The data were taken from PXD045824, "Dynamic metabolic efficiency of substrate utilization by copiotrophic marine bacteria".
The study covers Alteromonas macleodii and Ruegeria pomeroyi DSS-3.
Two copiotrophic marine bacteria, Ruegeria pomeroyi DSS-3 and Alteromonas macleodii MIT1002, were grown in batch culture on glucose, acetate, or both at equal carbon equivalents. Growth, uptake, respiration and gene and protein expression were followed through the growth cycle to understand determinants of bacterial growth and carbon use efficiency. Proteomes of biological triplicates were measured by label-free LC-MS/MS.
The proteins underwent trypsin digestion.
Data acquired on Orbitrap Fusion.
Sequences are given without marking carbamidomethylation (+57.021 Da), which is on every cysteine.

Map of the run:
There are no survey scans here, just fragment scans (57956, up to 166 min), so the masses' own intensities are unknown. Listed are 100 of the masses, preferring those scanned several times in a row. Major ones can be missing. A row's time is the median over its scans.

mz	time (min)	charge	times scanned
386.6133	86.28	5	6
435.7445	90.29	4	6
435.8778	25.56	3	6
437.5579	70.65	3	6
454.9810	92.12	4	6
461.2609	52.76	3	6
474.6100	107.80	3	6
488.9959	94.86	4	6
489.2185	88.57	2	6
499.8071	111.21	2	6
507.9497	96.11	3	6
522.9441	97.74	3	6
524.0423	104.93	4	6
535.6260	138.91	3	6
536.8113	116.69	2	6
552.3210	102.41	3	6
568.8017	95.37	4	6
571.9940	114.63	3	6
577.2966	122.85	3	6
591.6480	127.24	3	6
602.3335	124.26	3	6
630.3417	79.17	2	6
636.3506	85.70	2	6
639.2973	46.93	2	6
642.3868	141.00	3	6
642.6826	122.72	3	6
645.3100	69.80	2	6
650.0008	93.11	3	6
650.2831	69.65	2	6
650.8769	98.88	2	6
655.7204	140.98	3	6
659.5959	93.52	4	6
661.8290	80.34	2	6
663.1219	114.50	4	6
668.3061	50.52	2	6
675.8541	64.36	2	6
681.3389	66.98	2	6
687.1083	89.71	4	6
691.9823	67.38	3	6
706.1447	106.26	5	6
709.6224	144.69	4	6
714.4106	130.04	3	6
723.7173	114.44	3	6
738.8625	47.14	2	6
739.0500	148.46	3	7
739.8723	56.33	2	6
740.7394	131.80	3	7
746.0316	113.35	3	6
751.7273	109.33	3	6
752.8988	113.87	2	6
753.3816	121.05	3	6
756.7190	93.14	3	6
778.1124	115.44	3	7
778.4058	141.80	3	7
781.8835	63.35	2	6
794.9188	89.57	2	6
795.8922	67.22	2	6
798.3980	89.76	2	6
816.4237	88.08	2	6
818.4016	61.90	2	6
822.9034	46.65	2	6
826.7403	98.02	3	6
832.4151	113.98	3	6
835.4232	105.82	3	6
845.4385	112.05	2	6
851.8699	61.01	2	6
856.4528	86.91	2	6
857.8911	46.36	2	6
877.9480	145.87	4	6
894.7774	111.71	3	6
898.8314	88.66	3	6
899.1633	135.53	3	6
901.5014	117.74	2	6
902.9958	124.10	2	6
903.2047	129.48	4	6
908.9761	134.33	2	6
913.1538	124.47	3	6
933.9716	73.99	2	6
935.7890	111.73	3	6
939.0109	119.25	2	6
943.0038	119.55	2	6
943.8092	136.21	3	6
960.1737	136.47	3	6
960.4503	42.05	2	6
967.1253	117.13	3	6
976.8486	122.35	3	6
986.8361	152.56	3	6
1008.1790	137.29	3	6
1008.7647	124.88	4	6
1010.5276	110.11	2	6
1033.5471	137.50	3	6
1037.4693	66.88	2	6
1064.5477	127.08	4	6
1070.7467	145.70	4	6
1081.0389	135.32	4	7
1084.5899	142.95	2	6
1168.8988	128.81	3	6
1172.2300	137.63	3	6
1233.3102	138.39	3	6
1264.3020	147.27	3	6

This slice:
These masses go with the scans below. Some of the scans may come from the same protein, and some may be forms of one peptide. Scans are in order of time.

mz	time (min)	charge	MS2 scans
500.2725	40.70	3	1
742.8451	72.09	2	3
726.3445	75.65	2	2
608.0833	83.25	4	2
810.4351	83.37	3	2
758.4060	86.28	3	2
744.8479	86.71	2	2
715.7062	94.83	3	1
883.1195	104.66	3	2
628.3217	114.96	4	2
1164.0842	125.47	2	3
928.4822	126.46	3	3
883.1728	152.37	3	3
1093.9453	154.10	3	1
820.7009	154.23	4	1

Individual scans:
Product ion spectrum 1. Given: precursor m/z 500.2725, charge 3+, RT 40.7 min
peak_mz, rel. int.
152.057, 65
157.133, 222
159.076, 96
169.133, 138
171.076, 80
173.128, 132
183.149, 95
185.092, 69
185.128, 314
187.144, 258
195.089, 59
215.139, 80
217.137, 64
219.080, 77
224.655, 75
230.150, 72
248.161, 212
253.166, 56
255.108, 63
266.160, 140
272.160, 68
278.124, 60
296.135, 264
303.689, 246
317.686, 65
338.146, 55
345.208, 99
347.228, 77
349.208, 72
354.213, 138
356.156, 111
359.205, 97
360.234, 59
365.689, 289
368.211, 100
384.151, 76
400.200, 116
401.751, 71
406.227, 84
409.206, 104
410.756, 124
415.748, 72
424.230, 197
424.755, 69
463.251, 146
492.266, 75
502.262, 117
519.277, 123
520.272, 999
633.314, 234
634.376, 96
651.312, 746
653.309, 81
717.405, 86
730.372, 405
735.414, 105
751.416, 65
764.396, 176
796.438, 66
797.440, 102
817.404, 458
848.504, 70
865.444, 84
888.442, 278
Top candidate: TGHKPITLMGGGTTK
Estimated confidence: high, 99%
Fragment matches: 159.076 [b2] | 187.144 [IT-CO internal] | 195.089 [GH internal] | 215.139 [IT internal] | 230.150 [y2-H2O] | 248.161 [y2] | 266.160 [HK internal] | 278.124 [b3-H2O] | 296.135 [b3] | 317.686 [b6²⁺] | 349.208 [y3] | 359.205 [b7-H2O²⁺] | 368.211 [b7²⁺] | 406.227 [y4] | 415.748 [b8-H2O²⁺] | 424.230 [b4] | 424.755 [b8²⁺] | 463.251 [y5] | 502.262 [y6-H2O] | 520.272 [y6] | 651.312 [y7] | 717.405 [b7-H2O] | 735.414 [b7] | 764.396 [y8] | 848.504 [b8] | 865.444 [y9]
Apparently also in the isolation window: IASPNGDSIK (2+, m/z 501.27): 185.128 [b2] | 272.160 [b3] | 347.228 [y3] | 519.277 [y5] | 730.372 [y7] | 817.404 [y8] | 888.442 [y9]

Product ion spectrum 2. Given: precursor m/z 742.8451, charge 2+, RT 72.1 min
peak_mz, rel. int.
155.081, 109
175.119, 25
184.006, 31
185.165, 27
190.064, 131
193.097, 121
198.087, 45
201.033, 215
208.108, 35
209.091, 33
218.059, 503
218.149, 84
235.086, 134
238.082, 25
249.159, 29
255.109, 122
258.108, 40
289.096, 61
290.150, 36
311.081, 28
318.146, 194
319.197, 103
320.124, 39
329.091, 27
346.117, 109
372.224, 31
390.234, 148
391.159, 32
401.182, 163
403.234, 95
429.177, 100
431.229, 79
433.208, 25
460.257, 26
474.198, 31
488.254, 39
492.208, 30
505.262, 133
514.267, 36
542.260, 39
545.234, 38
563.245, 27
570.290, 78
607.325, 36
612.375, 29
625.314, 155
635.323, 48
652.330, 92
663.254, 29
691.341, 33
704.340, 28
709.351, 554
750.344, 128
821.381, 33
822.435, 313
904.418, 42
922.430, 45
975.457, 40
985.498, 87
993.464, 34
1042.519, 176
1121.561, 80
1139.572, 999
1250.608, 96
Top candidate: GCQPGYIGFDATAK
Estimated confidence: high, 99%
Fragment matches: 155.081 [PG internal] | 190.064 [a2] | 218.059 [b2] | 218.149 [y2] | 289.096 [CQ internal] | 318.146 [PGY internal] | 319.197 [y3] | 320.124 [GFD internal] | 329.091 [b3-NH3] | 346.117 [b3] | 372.224 [y4-H2O] | 390.234 [y4] | 391.159 [GFDA internal] | 431.229 [PGYI internal] | 433.208 [IGFD internal] | 488.254 [PGYIG internal] | 505.262 [y5] | 570.290 [y11²⁺] | 625.314 [y12-H2O²⁺] | 635.323 [PGYIGF internal] | 652.330 [y6] | 663.254 [b6] | 691.341 [y7-H2O] | 709.351 [y7] | 822.435 [y8] | 985.498 [y9] | 1042.519 [y10] | 1121.561 [y11-H2O] | 1139.572 [y11] | 1250.608 [y12-NH3]

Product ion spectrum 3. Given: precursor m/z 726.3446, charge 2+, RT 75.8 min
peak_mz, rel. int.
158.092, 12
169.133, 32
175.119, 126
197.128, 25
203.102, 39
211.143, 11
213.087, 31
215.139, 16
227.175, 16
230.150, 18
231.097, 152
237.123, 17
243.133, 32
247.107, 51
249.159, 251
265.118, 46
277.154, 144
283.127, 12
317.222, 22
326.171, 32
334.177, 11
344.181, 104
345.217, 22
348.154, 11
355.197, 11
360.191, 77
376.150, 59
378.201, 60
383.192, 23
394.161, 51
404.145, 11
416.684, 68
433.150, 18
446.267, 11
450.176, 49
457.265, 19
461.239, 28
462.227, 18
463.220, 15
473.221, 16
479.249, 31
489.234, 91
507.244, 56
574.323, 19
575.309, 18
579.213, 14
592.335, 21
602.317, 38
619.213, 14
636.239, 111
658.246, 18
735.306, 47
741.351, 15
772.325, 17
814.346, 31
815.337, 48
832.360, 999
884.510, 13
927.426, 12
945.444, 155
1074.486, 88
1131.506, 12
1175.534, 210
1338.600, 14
Top candidate: LYTELPVGECDR
Estimated confidence: high, 99%
Fragment matches: 158.092 [y1-NH3] | 169.133 [PV-CO internal] | 175.119 [y1] | 197.128 [PV internal] | 203.102 [TE-CO internal] | 211.143 [LP internal] | 213.087 [TE-H2O internal] | 215.139 [EL-CO internal] | 231.097 [TE internal] | 237.123 [YT-CO internal] | 243.133 [EL internal] | 247.107 [YT-H2O internal] | 249.159 [a2] | 265.118 [YT internal] | 277.154 [b2] | 326.171 [TEL-H2O internal] | 344.181 [TEL internal] | 360.191 [b3-H2O] | 376.150 [YTE-H2O internal] | 378.201 [b3] | 383.192 [PVGE internal] | 394.161 [YTE internal] | 416.684 [y7²⁺] | 433.150 [y3-NH3] | 450.176 [y3] | 473.221 [y8²⁺] | 479.249 [a4] | 489.234 [b4-H2O] | 507.244 [b4] | 579.213 [y4] | 602.317 [b5-H2O] | 619.213 [y5-NH3] | 636.239 [y5] | 658.246 [PVGECD internal] | 735.306 [y6] | 814.346 [y7-H2O] | 815.337 [y7-NH3] | 832.360 [y7] | 927.426 [y8-H2O] | 945.444 [y8] | 1074.486 [y9] | 1175.534 [y10] | 1338.600 [y11]

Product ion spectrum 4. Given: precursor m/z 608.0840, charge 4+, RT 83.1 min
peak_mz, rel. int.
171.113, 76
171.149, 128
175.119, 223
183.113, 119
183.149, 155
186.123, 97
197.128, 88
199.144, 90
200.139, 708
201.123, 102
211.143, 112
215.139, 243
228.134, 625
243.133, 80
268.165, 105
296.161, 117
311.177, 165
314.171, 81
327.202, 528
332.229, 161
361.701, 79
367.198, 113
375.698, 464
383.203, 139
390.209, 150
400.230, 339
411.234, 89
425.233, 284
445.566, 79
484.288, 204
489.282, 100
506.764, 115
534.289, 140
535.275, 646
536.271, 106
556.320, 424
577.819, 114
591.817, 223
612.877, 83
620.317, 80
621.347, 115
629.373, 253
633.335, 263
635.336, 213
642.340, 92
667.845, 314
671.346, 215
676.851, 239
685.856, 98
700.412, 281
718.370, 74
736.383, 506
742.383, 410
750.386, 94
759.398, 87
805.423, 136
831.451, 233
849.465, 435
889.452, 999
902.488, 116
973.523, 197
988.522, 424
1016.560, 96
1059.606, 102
Top candidate: RVIDHEVYGLTSPLLTTSDGKK
Estimated confidence: high, 99%
Fragment matches: 311.177 [b5²⁺] | 332.229 [y3] | 375.698 [b6²⁺] | 425.233 [b7²⁺] | 484.288 [b4] | 506.764 [b8²⁺] | 534.289 [y5] | 535.275 [b9²⁺] | 591.817 [b10²⁺] | 621.347 [b5] | 633.335 [b11-H2O²⁺] | 635.336 [y6] | 642.340 [b11²⁺] | 676.851 [b12-H2O²⁺] | 685.856 [b12²⁺] | 718.370 [y7-H2O] | 736.383 [y7] | 750.386 [b6] | 831.451 [b7-H2O] | 849.465 [b7] | 973.523 [y18²⁺] | 1059.606 [y10]

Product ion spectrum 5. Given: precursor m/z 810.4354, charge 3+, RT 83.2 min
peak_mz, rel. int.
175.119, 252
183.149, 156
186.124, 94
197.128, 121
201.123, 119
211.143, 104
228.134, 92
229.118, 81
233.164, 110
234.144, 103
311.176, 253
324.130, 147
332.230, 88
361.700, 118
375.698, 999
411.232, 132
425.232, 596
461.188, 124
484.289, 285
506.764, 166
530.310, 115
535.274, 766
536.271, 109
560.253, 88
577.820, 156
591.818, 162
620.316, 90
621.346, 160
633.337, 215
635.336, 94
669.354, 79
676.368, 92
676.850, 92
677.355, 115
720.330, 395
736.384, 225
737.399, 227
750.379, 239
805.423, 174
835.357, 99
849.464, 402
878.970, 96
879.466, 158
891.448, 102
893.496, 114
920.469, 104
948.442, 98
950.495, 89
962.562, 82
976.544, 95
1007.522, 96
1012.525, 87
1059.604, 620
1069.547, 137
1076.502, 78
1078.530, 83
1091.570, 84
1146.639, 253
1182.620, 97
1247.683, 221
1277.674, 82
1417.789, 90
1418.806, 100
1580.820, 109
Same neutral mass as scan 4, at another charge and at about the same time. Shared peaks include that scan's b7²⁺, b8²⁺, b9²⁺, b10²⁺, y3, y6, y7 and y10.
Top candidate: RVIDHEVYGLTSPLLTTSDGKK
Estimated confidence: high, 99%
Fragment matches: 183.149 [PL-CO internal] | 186.124 [GK internal] | 201.123 [ID-CO internal] | 211.143 [PL internal] | 229.118 [ID internal] | 311.176 [b5²⁺] | 332.230 [y3] | 375.698 [b6²⁺] | 425.232 [b7²⁺] | 484.289 [b4] | 506.764 [b8²⁺] | 530.310 [y10²⁺] | 535.274 [b9²⁺] | 591.818 [b10²⁺] | 621.346 [b5] | 633.337 [b11-H2O²⁺] | 635.336 [y6] | 676.850 [b12-H2O²⁺] | 677.355 [b12-H2O²⁺ iso1] | 736.384 [y7] | 750.379 [b6] | 849.464 [b7] | 962.562 [y9] | 1012.525 [b8] | 1059.604 [y10] | 1069.547 [b9] | 1146.639 [y11] | 1182.620 [b10] | 1247.683 [y12] | 1417.789 [y14]

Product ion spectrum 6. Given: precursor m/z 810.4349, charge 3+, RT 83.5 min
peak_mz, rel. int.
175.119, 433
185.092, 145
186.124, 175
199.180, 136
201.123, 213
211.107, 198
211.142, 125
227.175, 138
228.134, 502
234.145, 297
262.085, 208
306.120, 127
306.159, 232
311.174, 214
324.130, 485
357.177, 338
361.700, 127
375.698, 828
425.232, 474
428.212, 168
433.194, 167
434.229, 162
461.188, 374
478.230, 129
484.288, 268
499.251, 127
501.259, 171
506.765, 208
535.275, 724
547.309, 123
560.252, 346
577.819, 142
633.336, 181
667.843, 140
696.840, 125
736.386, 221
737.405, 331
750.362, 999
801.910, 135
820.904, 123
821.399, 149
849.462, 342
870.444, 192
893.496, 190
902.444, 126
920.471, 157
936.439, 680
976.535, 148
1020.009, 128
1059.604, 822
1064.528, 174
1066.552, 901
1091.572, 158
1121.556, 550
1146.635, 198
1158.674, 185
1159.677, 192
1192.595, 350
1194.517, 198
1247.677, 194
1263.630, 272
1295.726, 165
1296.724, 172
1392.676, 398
Same precursor as scan 5 and at about the same time. Shared peaks include scan 5's b7, b7²⁺, b8²⁺, b9²⁺, y7, y10, y11 and y12.
Top candidate: RVIDHEVYGLTSPLLTTSDGKK
Estimated confidence: fairly high, 90%
Fragment matches: 311.174 [b5²⁺] | 375.698 [b6²⁺] | 425.232 [b7²⁺] | 484.288 [b4] | 506.765 [b8²⁺] | 535.275 [b9²⁺] | 633.336 [b11-H2O²⁺] | 736.386 [y7] | 849.462 [b7] | 1059.604 [y10] | 1146.635 [y11] | 1247.677 [y12]
Apparently also in the isolation window: VQEAAGKWPAFMER (2+, m/z 810.40): 175.119 [y1] | 228.134 [b2] | 357.177 [b3] | 428.212 [b4] | 499.251 [b5] | 750.362 [y6] | 870.444 [b8] | 936.439 [y7] | 1064.528 [y8] | 1121.556 [y9] | 1192.595 [y10] | 1263.630 [y11] | 1392.676 [y12]

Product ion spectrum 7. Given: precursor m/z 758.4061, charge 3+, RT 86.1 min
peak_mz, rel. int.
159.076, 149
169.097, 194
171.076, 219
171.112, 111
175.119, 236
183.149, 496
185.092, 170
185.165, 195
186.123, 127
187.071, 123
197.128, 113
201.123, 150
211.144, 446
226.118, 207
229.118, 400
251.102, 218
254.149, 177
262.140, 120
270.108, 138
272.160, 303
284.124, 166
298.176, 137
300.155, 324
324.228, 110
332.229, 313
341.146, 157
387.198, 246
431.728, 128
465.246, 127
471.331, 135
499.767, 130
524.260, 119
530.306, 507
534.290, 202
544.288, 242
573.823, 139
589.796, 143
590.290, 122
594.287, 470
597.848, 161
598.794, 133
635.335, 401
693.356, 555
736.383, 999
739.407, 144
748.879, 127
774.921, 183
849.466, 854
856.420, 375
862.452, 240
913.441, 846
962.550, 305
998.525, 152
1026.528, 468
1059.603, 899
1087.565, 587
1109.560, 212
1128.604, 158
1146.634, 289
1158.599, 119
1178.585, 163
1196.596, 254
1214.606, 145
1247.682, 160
Compared with scan 6, the neutral mass is about 156.09 Da lighter. The peaks in common include scan 6's y7, y10, y11 and y12.
Top candidate: VIDHEVYGLTSPLLTTSDGKK
Estimated confidence: high, 99%
Fragment matches: 171.112 [GL internal] | 183.149 [PL-CO internal] | 185.092 [SP internal] | 185.165 [a2] | 186.123 [GK internal] | 201.123 [ID-CO internal] | 211.144 [PL internal] | 229.118 [ID internal] | 254.149 [GLT-H2O internal] | 272.160 [GLT internal] | 298.176 [SPL internal] | 324.228 [PLL internal] | 332.229 [y3] | 465.246 [b4] | 530.306 [y10²⁺] | 534.290 [y5] | 573.823 [y11²⁺] | 594.287 [b5] | 635.335 [y6] | 693.356 [b6] | 736.383 [y7] | 849.466 [y8] | 856.420 [b7] | 913.441 [b8] | 962.550 [y9] | 998.525 [a9] | 1026.528 [b9] | 1059.603 [y10] | 1087.565 [y20²⁺] | 1109.560 [b10-H2O] | 1146.634 [y11] | 1196.596 [b11-H2O] | 1214.606 [b11] | 1247.682 [y12]

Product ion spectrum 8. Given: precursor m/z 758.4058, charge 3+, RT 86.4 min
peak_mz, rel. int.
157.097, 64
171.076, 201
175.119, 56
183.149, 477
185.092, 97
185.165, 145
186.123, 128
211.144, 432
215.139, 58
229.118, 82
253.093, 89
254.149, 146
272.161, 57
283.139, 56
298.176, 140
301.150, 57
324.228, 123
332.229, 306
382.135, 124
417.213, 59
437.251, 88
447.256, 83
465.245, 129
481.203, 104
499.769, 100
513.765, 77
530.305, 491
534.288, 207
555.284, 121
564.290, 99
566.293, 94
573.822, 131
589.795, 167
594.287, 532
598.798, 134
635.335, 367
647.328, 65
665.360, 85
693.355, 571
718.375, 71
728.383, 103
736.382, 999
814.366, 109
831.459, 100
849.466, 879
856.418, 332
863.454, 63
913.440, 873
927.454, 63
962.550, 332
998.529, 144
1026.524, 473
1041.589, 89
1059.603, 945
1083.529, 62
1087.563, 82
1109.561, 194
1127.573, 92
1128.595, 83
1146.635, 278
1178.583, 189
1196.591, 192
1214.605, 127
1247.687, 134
The same precursor as scan 7 and at about the same time. Recurring here: scan 7's y8, y9, y10, y10²⁺, y11, y11²⁺, y12 and y20²⁺.
Top candidate: VIDHEVYGLTSPLLTTSDGKK
Estimated confidence: high, 99%
Fragment matches: 157.097 [SP-CO internal] | 183.149 [PL-CO internal] | 185.092 [SP internal] | 185.165 [a2] | 186.123 [GK internal] | 211.144 [PL internal] | 215.139 [LT internal] | 229.118 [ID internal] | 253.093 [DH internal] | 254.149 [GLT-H2O internal] | 272.161 [GLT internal] | 298.176 [SPL internal] | 301.150 [DGK internal] | 324.228 [PLL internal] | 332.229 [y3] | 382.135 [DHE internal] | 437.251 [a4] | 447.256 [y4] | 465.245 [b4] | 481.203 [DHEV internal] | 513.765 [b9²⁺] | 530.305 [y10²⁺] | 534.288 [y5] | 555.284 [b10-H2O²⁺] | 564.290 [b10²⁺] | 566.293 [a5] | 573.822 [y11²⁺] | 594.287 [b5] | 598.798 [b11-H2O²⁺] | 635.335 [y6] | 647.328 [b12-H2O²⁺] | 665.360 [a6] | 693.355 [b6] | 718.375 [y7-H2O] | 736.382 [y7] | 831.459 [y8-H2O] | 849.466 [y8] | 856.418 [b7] | 913.440 [b8] | 962.550 [y9] | 998.529 [a9] | 1026.524 [b9] | 1041.589 [y10-H2O] | 1059.603 [y10] | 1087.563 [y20²⁺] | 1109.561 [b10-H2O] | 1127.573 [b10] | 1146.635 [y11] | 1196.591 [b11-H2O] | 1214.605 [b11] | 1247.687 [y12]

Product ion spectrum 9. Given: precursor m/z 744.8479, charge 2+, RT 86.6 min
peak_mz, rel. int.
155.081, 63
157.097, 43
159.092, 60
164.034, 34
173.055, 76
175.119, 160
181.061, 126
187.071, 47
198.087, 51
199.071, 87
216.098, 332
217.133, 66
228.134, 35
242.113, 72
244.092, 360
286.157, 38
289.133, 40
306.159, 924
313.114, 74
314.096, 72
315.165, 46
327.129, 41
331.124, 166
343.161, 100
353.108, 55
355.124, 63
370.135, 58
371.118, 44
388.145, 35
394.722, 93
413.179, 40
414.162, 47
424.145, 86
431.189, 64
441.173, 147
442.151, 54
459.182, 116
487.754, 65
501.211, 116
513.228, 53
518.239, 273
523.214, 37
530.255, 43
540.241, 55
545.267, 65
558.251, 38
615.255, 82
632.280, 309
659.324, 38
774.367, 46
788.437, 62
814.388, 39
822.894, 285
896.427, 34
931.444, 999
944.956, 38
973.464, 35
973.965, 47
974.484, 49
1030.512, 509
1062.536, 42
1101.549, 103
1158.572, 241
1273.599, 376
Top candidate: SQDGAVWLNPDMR
Estimated confidence: high, 99%
Fragment matches: 159.092 [imm. W] | 173.055 [DG internal] | 175.119 [y1] | 198.087 [b2-H2O] | 199.071 [b2-NH3] | 216.098 [b2] | 228.134 [LN internal] | 244.092 [QD internal] | 289.133 [y2-NH3] | 306.159 [y2] | 313.114 [b3-H2O] | 314.096 [b3-NH3] | 327.129 [NPD internal] | 331.124 [b3] | 343.161 [DGAV internal] | 370.135 [b4-H2O] | 371.118 [b4-NH3] | 388.145 [b4] | 431.189 [a5] | 441.173 [b5-H2O] | 459.182 [b5] | 501.211 [y4-NH3] | 518.239 [y4] | 530.255 [a6] | 540.241 [b6-H2O] | 558.251 [b6] | 615.255 [y5-NH3] | 632.280 [y5] | 931.444 [y7] | 1030.512 [y8] | 1101.549 [y9] | 1158.572 [y10] | 1273.599 [y11]

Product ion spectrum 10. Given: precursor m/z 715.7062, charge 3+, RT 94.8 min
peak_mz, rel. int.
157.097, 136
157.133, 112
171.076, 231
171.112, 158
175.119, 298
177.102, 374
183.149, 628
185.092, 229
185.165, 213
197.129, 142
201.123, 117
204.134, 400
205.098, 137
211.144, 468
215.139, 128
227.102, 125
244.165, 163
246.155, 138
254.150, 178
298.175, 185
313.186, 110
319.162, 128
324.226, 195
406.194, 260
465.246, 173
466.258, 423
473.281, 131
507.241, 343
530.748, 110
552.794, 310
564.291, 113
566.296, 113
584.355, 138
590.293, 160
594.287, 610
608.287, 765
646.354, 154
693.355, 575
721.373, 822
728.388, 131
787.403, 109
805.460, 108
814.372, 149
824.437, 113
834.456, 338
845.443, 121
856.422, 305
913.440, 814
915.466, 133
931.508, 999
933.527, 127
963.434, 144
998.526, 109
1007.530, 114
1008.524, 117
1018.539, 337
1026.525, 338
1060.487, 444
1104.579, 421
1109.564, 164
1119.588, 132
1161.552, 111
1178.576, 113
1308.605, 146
Compared with scan 8, the neutral mass is about 128.10 Da lighter. Shared peaks include that scan's b4, b5, b6, b7, b8, b9 and b10²⁺. Shifted by that mass: that scan's y3 to 204.134 (y2 here), y4 to 319.162 (y3 here), y5 to 406.194 (y4 here), y6 to 507.241 (y5 here), y7 to 608.287 (y6 here).
Top candidate: VIDHEVYGLTSPLLTTSDGK
Estimated confidence: high, 99%
Fragment matches: 157.097 [SP-CO internal] | 171.112 [GL internal] | 183.149 [PL-CO internal] | 185.092 [SP internal] | 185.165 [a2] | 197.129 [LT-H2O internal] | 204.134 [y2] | 211.144 [PL internal] | 215.139 [LT internal] | 298.175 [SPL internal] | 319.162 [y3] | 324.226 [PLL internal] | 406.194 [y4] | 465.246 [b4] | 466.258 [y9²⁺] | 507.241 [y5] | 564.291 [b10²⁺] | 566.296 [a5] | 594.287 [b5] | 608.287 [y6] | 693.355 [b6] | 721.373 [y7] | 834.456 [y8] | 856.422 [b7] | 913.440 [b8] | 931.508 [y9] | 998.526 [a9] | 1018.539 [y10] | 1026.525 [b9] | 1109.564 [b10-H2O] | 1119.588 [y11]
Apparently also in the isolation window: QIALANQVFTPSDDAVTEAR (3+, m/z 716.03): 175.119 [y1] | 246.155 [y2] | 313.186 [b3] | 646.354 [y6] | 963.434 [y9] | 1060.487 [y10] | 1308.605 [y12]

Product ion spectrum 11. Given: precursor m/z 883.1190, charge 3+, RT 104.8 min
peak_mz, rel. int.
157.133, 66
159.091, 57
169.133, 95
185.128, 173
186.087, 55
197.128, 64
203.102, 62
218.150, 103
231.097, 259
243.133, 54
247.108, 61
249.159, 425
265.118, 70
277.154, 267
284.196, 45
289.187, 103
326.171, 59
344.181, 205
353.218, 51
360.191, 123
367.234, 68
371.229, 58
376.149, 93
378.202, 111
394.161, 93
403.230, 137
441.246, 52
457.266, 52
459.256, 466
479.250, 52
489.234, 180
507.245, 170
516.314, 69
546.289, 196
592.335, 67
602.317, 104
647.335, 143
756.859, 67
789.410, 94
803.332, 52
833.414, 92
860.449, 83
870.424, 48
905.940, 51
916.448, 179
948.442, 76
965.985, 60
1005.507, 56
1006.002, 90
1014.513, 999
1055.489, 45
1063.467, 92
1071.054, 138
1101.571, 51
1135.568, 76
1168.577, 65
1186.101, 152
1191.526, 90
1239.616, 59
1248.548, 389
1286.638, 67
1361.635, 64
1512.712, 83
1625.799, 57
Compared with scan 3, this peptide measures about 1195.66 Da heavier. The peaks in common include that scan's b2, b3 and b4. Shifted by that mass, divided by the ion's charge: that scan's y7²⁺ to 1014.513 (y20²⁺ here), y8²⁺ to 1071.054 (y21²⁺ here).
Top candidate: LYTELPVGECDRLGALAGSEINAAK
Estimated confidence: high, 99%
Fragment matches: 169.133 [PV-CO internal] | 186.087 [NA internal] | 197.128 [PV internal] | 203.102 [TE-CO internal] | 218.150 [y2] | 231.097 [TE internal] | 243.133 [EL internal] | 247.108 [YT-H2O internal] | 249.159 [a2] | 265.118 [YT internal] | 277.154 [b2] | 289.187 [y3] | 326.171 [TEL-H2O internal] | 344.181 [TEL internal] | 360.191 [b3-H2O] | 367.234 [LPVG internal] | 376.149 [YTE-H2O internal] | 378.202 [b3] | 394.161 [YTE internal] | 403.230 [y4] | 479.250 [a4] | 489.234 [b4-H2O] | 507.245 [b4] | 516.314 [y5] | 602.317 [b5-H2O] | 789.410 [y8] | 860.449 [y9] | 916.448 [y18²⁺] | 965.985 [y19²⁺] | 1005.507 [y20-H2O²⁺] | 1006.002 [y20-NH3²⁺] | 1014.513 [y20²⁺] | 1071.054 [y21²⁺] | 1135.568 [y22²⁺] | 1186.101 [y23²⁺]
Apparently also in the isolation window: IAVSLAEGTQMNAIGGADDWTSPGGTK (3+, m/z 883.09): 185.128 [b2] | 284.196 [b3] | 371.229 [b4] | 459.256 [y5] | 546.289 [y6] | 647.335 [y7] | 833.414 [y8] | 948.442 [y9] | 1063.467 [y10] | 1191.526 [y12] | 1248.548 [y13] | 1286.638 [b13] | 1361.635 [y14]

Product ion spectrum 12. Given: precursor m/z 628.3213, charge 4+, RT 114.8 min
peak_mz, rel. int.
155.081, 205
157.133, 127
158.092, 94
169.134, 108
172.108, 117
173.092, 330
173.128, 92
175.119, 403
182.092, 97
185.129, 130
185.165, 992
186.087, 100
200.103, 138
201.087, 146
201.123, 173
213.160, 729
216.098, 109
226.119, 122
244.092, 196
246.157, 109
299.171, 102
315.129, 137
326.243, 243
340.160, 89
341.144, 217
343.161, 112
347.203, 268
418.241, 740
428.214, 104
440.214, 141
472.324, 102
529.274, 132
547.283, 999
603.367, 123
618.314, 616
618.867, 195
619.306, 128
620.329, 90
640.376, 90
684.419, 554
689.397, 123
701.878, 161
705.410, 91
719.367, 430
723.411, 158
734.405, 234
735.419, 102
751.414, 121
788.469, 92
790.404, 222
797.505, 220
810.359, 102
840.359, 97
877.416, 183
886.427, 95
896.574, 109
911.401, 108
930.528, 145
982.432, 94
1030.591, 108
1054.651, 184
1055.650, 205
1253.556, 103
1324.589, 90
Top candidate: VILANEVTALCHGAEAAATAEATAR
Estimated confidence: high, 99%
Fragment matches: 155.081 [TA-H2O internal] | 157.133 [LA-CO internal] | 158.092 [y1-NH3] | 173.092 [TA internal] | 173.128 [VT-CO internal] | 175.119 [y1] | 185.129 [LA internal] | 185.165 [a2] | 186.087 [AN internal] | 201.087 [AE internal] | 201.123 [VT internal] | 213.160 [b2] | 216.098 [NE-CO internal] | 244.092 [NE internal] | 246.157 [y2] | 299.171 [LAN internal] | 315.129 [ANE internal] | 326.243 [b3] | 343.161 [NEV internal] | 347.203 [y3] | 418.241 [y4] | 428.214 [LANE internal] | 529.274 [y5-H2O] | 547.283 [y5] | 618.314 [y6] | 719.367 [y7] | 790.404 [y8] | 877.416 [y18-H2O²⁺] | 886.427 [y18²⁺]

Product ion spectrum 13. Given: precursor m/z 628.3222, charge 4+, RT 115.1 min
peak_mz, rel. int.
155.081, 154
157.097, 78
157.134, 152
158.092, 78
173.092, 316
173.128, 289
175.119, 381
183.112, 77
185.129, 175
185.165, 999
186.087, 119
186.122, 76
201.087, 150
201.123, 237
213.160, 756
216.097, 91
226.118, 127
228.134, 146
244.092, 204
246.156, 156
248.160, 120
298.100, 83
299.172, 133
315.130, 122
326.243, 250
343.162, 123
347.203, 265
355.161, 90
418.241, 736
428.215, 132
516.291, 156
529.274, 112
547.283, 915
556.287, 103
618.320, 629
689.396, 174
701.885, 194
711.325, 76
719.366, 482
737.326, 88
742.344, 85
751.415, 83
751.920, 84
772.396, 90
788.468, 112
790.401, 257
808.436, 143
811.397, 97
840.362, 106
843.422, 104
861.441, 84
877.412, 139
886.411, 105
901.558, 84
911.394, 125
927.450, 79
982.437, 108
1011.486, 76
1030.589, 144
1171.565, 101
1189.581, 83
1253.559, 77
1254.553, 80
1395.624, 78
Same precursor as scan 12 and at about the same time. Recurring here: that scan's y1, y2, y3, y4, y5, y6, y7 and y8.
Top candidate: VILANEVTALCHGAEAAATAEATAR
Estimated confidence: high, 99%
Fragment matches: 155.081 [TA-H2O internal] | 157.134 [LA-CO internal] | 158.092 [y1-NH3] | 173.092 [TA internal] | 173.128 [VT-CO internal] | 175.119 [y1] | 183.112 [VT-H2O internal] | 185.129 [LA internal] | 185.165 [a2] | 186.087 [AN internal] | 201.087 [AE internal] | 201.123 [VT internal] | 213.160 [b2] | 216.097 [NE-CO internal] | 244.092 [NE internal] | 246.156 [y2] | 299.172 [LAN internal] | 315.130 [ANE internal] | 326.243 [b3] | 343.162 [NEV internal] | 347.203 [y3] | 418.241 [y4] | 428.215 [LANE internal] | 529.274 [y5-H2O] | 547.283 [y5] | 618.320 [y6] | 719.366 [y7] | 772.396 [y8-H2O] | 790.401 [y8] | 861.441 [y9] | 877.412 [y18-H2O²⁺] | 927.450 [y19-NH3²⁺] | 1171.565 [y13-H2O] | 1189.581 [y13]

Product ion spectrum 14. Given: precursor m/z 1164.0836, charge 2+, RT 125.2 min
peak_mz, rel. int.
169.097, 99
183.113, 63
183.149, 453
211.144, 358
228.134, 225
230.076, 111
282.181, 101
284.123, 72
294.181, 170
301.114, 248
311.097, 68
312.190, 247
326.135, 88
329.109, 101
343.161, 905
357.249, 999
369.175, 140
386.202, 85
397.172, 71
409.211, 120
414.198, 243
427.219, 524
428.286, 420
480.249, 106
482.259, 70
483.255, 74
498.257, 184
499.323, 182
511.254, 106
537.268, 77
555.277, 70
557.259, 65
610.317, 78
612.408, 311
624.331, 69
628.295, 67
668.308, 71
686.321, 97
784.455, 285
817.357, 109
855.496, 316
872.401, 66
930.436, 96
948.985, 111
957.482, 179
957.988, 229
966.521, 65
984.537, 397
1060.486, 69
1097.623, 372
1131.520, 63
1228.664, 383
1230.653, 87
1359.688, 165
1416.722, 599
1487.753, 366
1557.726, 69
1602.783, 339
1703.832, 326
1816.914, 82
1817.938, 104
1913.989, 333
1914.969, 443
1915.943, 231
Top candidate: LNDAPLTDAGMMIEAGDLAAPIK
Estimated confidence: high, 99%
Fragment matches: 169.097 [AP internal] | 183.149 [PL-CO internal] | 211.144 [PL internal] | 228.134 [b2] | 230.076 [ND internal] | 282.181 [APL internal] | 284.123 [DAP internal] | 294.181 [PLT-H2O internal] | 301.114 [NDA internal] | 312.190 [PLT internal] | 326.135 [b3-NH3] | 343.161 [b3] | 357.249 [y3] | 386.202 [a4] | 397.172 [b4-NH3] | 414.198 [b4] | 427.219 [PLTD internal] | 428.286 [y4] | 483.255 [a5] | 498.257 [PLTDA internal] | 499.323 [y5] | 511.254 [b5] | 555.277 [PLTDAG internal] | 612.408 [y6] | 624.331 [b6] | 784.455 [y8] | 855.496 [y9] | 957.482 [y19²⁺] | 957.988 [y19²⁺ iso1] | 966.521 [y10-H2O] | 984.537 [y10] | 1097.623 [y11] | 1228.664 [y12] | 1359.688 [y13] | 1416.722 [y14] | 1487.753 [y15] | 1602.783 [y16] | 1703.832 [y17] | 1816.914 [y18]

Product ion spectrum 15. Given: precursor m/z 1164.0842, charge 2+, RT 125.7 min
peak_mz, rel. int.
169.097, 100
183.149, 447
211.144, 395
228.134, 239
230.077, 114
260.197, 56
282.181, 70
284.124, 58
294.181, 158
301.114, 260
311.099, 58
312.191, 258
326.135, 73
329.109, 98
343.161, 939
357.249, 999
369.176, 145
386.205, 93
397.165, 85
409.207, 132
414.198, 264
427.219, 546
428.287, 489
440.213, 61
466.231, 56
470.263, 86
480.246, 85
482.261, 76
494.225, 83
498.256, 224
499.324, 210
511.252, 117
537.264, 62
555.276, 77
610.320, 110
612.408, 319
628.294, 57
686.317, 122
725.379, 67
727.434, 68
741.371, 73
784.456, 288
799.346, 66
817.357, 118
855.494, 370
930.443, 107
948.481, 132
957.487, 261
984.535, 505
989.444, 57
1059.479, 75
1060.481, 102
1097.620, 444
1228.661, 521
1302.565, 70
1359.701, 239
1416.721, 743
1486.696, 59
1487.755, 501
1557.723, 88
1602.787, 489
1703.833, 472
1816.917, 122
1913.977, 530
Same precursor as scan 14. The peaks in common include scan 14's y12, y13, y14, y15, y16, y17, y18 and y19²⁺.
Top candidate: LNDAPLTDAGMMIEAGDLAAPIK
Estimated confidence: high, 99%
Fragment matches: 169.097 [AP internal] | 183.149 [PL-CO internal] | 211.144 [PL internal] | 228.134 [b2] | 230.077 [ND internal] | 260.197 [y2] | 282.181 [APL internal] | 284.124 [DAP internal] | 294.181 [PLT-H2O internal] | 301.114 [NDA internal] | 312.191 [PLT internal] | 326.135 [b3-NH3] | 343.161 [b3] | 357.249 [y3] | 386.205 [a4] | 414.198 [b4] | 427.219 [PLTD internal] | 428.287 [y4] | 494.225 [b5-NH3] | 498.256 [PLTDA internal] | 499.324 [y5] | 511.252 [b5] | 555.276 [PLTDAG internal] | 612.408 [y6] | 725.379 [b7] | 727.434 [y7] | 784.456 [y8] | 855.494 [y9] | 948.481 [y19-H2O²⁺] | 957.487 [y19²⁺] | 984.535 [y10] | 1097.620 [y11] | 1228.661 [y12] | 1359.701 [y13] | 1416.721 [y14] | 1487.755 [y15] | 1602.787 [y16] | 1703.833 [y17] | 1816.917 [y18] | 1913.977 [y19]

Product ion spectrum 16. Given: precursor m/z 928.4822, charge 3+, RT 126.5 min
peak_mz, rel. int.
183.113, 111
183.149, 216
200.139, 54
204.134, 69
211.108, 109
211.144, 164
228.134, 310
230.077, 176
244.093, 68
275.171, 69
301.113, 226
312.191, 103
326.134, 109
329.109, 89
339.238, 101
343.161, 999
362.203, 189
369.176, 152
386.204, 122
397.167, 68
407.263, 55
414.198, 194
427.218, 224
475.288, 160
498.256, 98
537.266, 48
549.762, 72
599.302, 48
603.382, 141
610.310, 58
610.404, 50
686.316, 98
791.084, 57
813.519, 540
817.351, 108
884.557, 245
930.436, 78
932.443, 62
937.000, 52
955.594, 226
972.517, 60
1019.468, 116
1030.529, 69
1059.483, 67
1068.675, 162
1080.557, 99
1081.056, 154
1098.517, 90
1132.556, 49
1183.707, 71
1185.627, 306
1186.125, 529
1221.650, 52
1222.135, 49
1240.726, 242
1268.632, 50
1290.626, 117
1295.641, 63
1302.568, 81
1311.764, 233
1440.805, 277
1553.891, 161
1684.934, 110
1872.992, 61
Against scan 15, the neutral mass is about 456.27 Da heavier. The peaks in common include scan 15's b2, b3 and b4. Shifted by that mass: scan 15's y3 to 813.519 (y8 here), y4 to 884.557 (y9 here), y5 to 955.594 (y10 here), y6 to 1068.675 (y11 here), y7 to 1183.707 (y12 here).
Top candidate: LNDAPLTDAGMMIEAGDLAAPIKLSAGK
Estimated confidence: high, 99%
Fragment matches: 183.149 [PL-CO internal] | 200.139 [a2] | 204.134 [y2] | 211.108 [b2-NH3] | 211.144 [PL internal] | 228.134 [b2] | 230.077 [ND internal] | 244.093 [DAG internal] | 275.171 [y3] | 301.113 [NDA internal] | 312.191 [PLT internal] | 326.134 [b3-NH3] | 339.238 [PIK internal] | 343.161 [b3] | 362.203 [y4] | 386.204 [a4] | 397.167 [b4-NH3] | 407.263 [y8²⁺] | 414.198 [b4] | 427.218 [PLTD internal] | 475.288 [y5] | 498.256 [PLTDA internal] | 603.382 [y6] | 813.519 [y8] | 884.557 [y9] | 937.000 [y19²⁺] | 955.594 [y10] | 972.517 [y20²⁺] | 1068.675 [y11] | 1080.557 [y22²⁺] | 1081.056 [y22²⁺ iso1] | 1183.707 [y12] | 1185.627 [y24²⁺] | 1186.125 [y24²⁺ iso1] | 1240.726 [y13] | 1311.764 [y14] | 1440.805 [y15] | 1553.891 [y16] | 1684.934 [y17] | 1872.992 [y19]
Apparently also in the isolation window: AASRPVNDSAEVAQVGTISANGESEIGR (3+, m/z 929.12): 932.443 [y9] | 1019.468 [y10] | 1098.517 [b11] | 1132.556 [y11] | 1290.626 [y13]

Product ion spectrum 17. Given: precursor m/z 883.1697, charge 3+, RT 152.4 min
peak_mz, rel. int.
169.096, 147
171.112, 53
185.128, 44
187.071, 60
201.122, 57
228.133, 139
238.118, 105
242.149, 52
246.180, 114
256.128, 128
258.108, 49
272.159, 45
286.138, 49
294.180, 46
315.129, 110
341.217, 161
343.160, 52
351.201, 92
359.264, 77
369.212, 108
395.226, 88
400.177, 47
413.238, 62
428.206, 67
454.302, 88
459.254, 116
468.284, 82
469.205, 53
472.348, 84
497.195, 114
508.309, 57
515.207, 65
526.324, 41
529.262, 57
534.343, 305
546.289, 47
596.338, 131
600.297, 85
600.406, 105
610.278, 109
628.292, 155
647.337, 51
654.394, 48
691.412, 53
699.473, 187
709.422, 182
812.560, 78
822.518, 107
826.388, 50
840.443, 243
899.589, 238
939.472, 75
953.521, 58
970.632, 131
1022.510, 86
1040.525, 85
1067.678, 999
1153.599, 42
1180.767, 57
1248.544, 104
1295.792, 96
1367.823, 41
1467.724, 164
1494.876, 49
Top candidate: GGIGDDLPTLTLGAADLPASIVQLIVK
Estimated confidence: high, 99%
Fragment matches: 169.096 [PA internal] | 171.112 [GI internal] | 187.071 [AD internal] | 201.122 [SI internal] | 228.133 [b3] | 238.118 [PAS-H2O internal] | 242.149 [QL internal] | 246.180 [y2] | 256.128 [PAS internal] | 258.108 [AAD internal] | 272.159 [TLG internal] | 286.138 [IGD internal] | 315.129 [GAAD internal] | 341.217 [IVQ internal] | 343.160 [GIGD internal] | 359.264 [y3] | 369.212 [LPAS internal] | 400.177 [b5] | 413.238 [PTLT internal] | 454.302 [IVQL internal] | 472.348 [y4] | 497.195 [b6-H2O] | 515.207 [b6] | 526.324 [PTLTL internal] | 534.343 [y10²⁺] | 596.338 [PASIVQ internal] | 600.297 [a7] | 600.406 [y5] | 610.278 [b7-H2O] | 628.292 [b7] | 699.473 [y6] | 812.560 [y7] | 826.388 [b9] | 899.589 [y8] | 939.472 [b10] | 970.632 [y9] | 1022.510 [b11-H2O] | 1040.525 [b11] | 1067.678 [y10] | 1153.599 [b12] | 1180.767 [y11] | 1295.792 [y12] | 1467.724 [b16] | 1494.876 [y15]
Apparently also in the isolation window: IAVSLAEGTQMNAIGGADDWTSPGGTK (3+, m/z 883.09): 185.128 [b2] | 459.254 [y5] | 546.289 [y6] | 647.337 [y7] | 1248.544 [y13]

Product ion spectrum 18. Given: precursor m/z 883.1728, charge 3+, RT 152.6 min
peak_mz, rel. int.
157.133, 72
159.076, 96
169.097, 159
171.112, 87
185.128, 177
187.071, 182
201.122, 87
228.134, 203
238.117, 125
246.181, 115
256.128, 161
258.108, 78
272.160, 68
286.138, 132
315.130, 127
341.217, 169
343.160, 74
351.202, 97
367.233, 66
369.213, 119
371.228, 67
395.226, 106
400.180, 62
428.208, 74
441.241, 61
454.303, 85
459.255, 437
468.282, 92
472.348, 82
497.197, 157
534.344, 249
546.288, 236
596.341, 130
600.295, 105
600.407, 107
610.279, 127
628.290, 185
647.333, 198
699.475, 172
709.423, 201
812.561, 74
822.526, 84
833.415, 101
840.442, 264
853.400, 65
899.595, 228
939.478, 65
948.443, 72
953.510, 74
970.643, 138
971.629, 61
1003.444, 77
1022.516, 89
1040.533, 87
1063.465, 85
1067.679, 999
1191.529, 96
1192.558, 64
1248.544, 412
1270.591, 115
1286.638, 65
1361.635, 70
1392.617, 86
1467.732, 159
The same precursor as scan 17 and at about the same time. Recurring here: scan 17's y2, y4, y5, y6, y7, y8, y10 and y10²⁺.
Top candidate: GGIGDDLPTLTLGAADLPASIVQLIVK
Estimated confidence: high, 99%
Fragment matches: 228.134 [b3] | 238.117 [PAS-H2O internal] | 246.181 [y2] | 256.128 [PAS internal] | 258.108 [AAD internal] | 272.160 [TLG internal] | 286.138 [IGD internal] | 315.130 [GAAD internal] | 341.217 [IVQ internal] | 343.160 [GIGD internal] | 369.213 [LPAS internal] | 400.180 [b5] | 454.303 [IVQL internal] | 468.282 [PASIV internal] | 472.348 [y4] | 497.197 [b6-H2O] | 534.344 [y10²⁺] | 596.341 [PASIVQ internal] | 600.295 [a7] | 600.407 [y5] | 610.279 [b7-H2O] | 628.290 [b7] | 699.475 [y6] | 812.561 [y7] | 899.595 [y8] | 939.478 [b10] | 1022.516 [b11-H2O] | 1040.533 [b11] | 1067.679 [y10] | 1467.732 [b16]
Apparently also in the isolation window: IAVSLAEGTQMNAIGGADDWTSPGGTK (3+, m/z 883.09): 185.128 [b2] | 371.228 [b4] | 459.255 [y5] | 546.288 [y6] | 647.333 [y7] | 833.415 [y8] | 948.443 [y9] | 1063.465 [y10] | 1191.529 [y12] | 1248.544 [y13] | 1286.638 [b13] | 1361.635 [y14]

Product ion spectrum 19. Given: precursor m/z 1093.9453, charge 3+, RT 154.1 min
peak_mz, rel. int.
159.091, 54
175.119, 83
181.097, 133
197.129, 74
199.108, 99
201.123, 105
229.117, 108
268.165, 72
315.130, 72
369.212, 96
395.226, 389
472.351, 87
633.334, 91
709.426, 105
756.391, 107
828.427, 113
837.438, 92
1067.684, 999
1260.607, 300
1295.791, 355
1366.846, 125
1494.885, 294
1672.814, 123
Compared with scan 18, this peptide measures about 632.32 Da heavier. Shared peaks include scan 18's y4 and y10. Shifted by that mass: that scan's b7 to 1260.607 (b12 here), b11 to 1672.814 (b16 here).
Top candidate: EVFEKGGIGDDLPTLTLGAADLPASIVQLIVK
Estimated confidence: fairly high, 90%
Fragment matches: 181.097 [PT-H2O internal] | 199.108 [PT internal] | 201.123 [a2] | 229.117 [b2] | 315.130 [GAAD internal] | 369.212 [LPAS internal] | 472.351 [y4] | 633.334 [b5] | 828.427 [b16-NH3²⁺] | 1067.684 [y10] | 1260.607 [b12] | 1295.791 [y12] | 1366.846 [y13] | 1494.885 [y15] | 1672.814 [b16]

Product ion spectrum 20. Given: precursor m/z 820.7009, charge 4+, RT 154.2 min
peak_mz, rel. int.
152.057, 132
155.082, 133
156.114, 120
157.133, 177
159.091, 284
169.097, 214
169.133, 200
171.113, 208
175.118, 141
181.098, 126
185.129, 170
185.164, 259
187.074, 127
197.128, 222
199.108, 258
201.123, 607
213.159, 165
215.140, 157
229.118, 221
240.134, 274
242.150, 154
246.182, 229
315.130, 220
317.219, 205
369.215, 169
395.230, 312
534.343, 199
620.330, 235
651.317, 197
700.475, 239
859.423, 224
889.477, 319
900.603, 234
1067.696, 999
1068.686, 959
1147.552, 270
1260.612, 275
Same neutral mass as scan 19, at another charge and at about the same time. Shared peaks include that scan's b2, b12 and y10.
Top candidate: EVFEKGGIGDDLPTLTLGAADLPASIVQLIVK
Estimated confidence: low, 60%
Could also be: anything else (low, 40%)
Fragment matches: 201.123 [a2] | 229.118 [b2] | 242.150 [LGA internal] | 246.182 [y2] | 315.130 [GAAD internal] | 369.215 [LPAS internal] | 534.343 [y10²⁺] | 1067.696 [y10] | 1260.612 [b12]

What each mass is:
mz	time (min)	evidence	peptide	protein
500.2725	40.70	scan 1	TGHKPITLMGGGTTK	tyrS
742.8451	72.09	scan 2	GCQPGYIGFDATAK	tyrS
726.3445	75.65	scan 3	LYTELPVGECDR	tyrS
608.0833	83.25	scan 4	RVIDHEVYGLTSPLLTTSDGKK	tyrS
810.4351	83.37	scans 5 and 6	RVIDHEVYGLTSPLLTTSDGKK	tyrS
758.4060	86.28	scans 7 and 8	VIDHEVYGLTSPLLTTSDGKK	tyrS
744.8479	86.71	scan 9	SQDGAVWLNPDMR	tyrS
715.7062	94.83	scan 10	VIDHEVYGLTSPLLTTSDGK	tyrS
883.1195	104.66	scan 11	LYTELPVGECDRLGALAGSEINAAK	tyrS
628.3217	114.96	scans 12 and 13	VILANEVTALCHGAEAAATAEATAR	tyrS
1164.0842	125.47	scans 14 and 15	LNDAPLTDAGMMIEAGDLAAPIK	tyrS
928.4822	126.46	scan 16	LNDAPLTDAGMMIEAGDLAAPIKLSAGK	tyrS
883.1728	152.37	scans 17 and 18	GGIGDDLPTLTLGAADLPASIVQLIVK	tyrS
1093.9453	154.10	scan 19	EVFEKGGIGDDLPTLTLGAADLPASIVQLIVK	tyrS
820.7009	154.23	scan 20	EVFEKGGIGDDLPTLTLGAADLPASIVQLIVK (uncertain)	tyrS, if the peptide is right

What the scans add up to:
- Scans 1, 2, 3, 4, 5, 6, 7, 8, 9, 10, 11, 12, 13, 14, 15, 16, 17, 18 and 19: 13 peptides of Tyrosine--tRNA ligase (tyrS, Q5LQK5). These scans cover residues 35-48, 67-81, 217-238, 242-254, 277-358 and 379-406 of its 415 residues. Scan 20 may belong here too.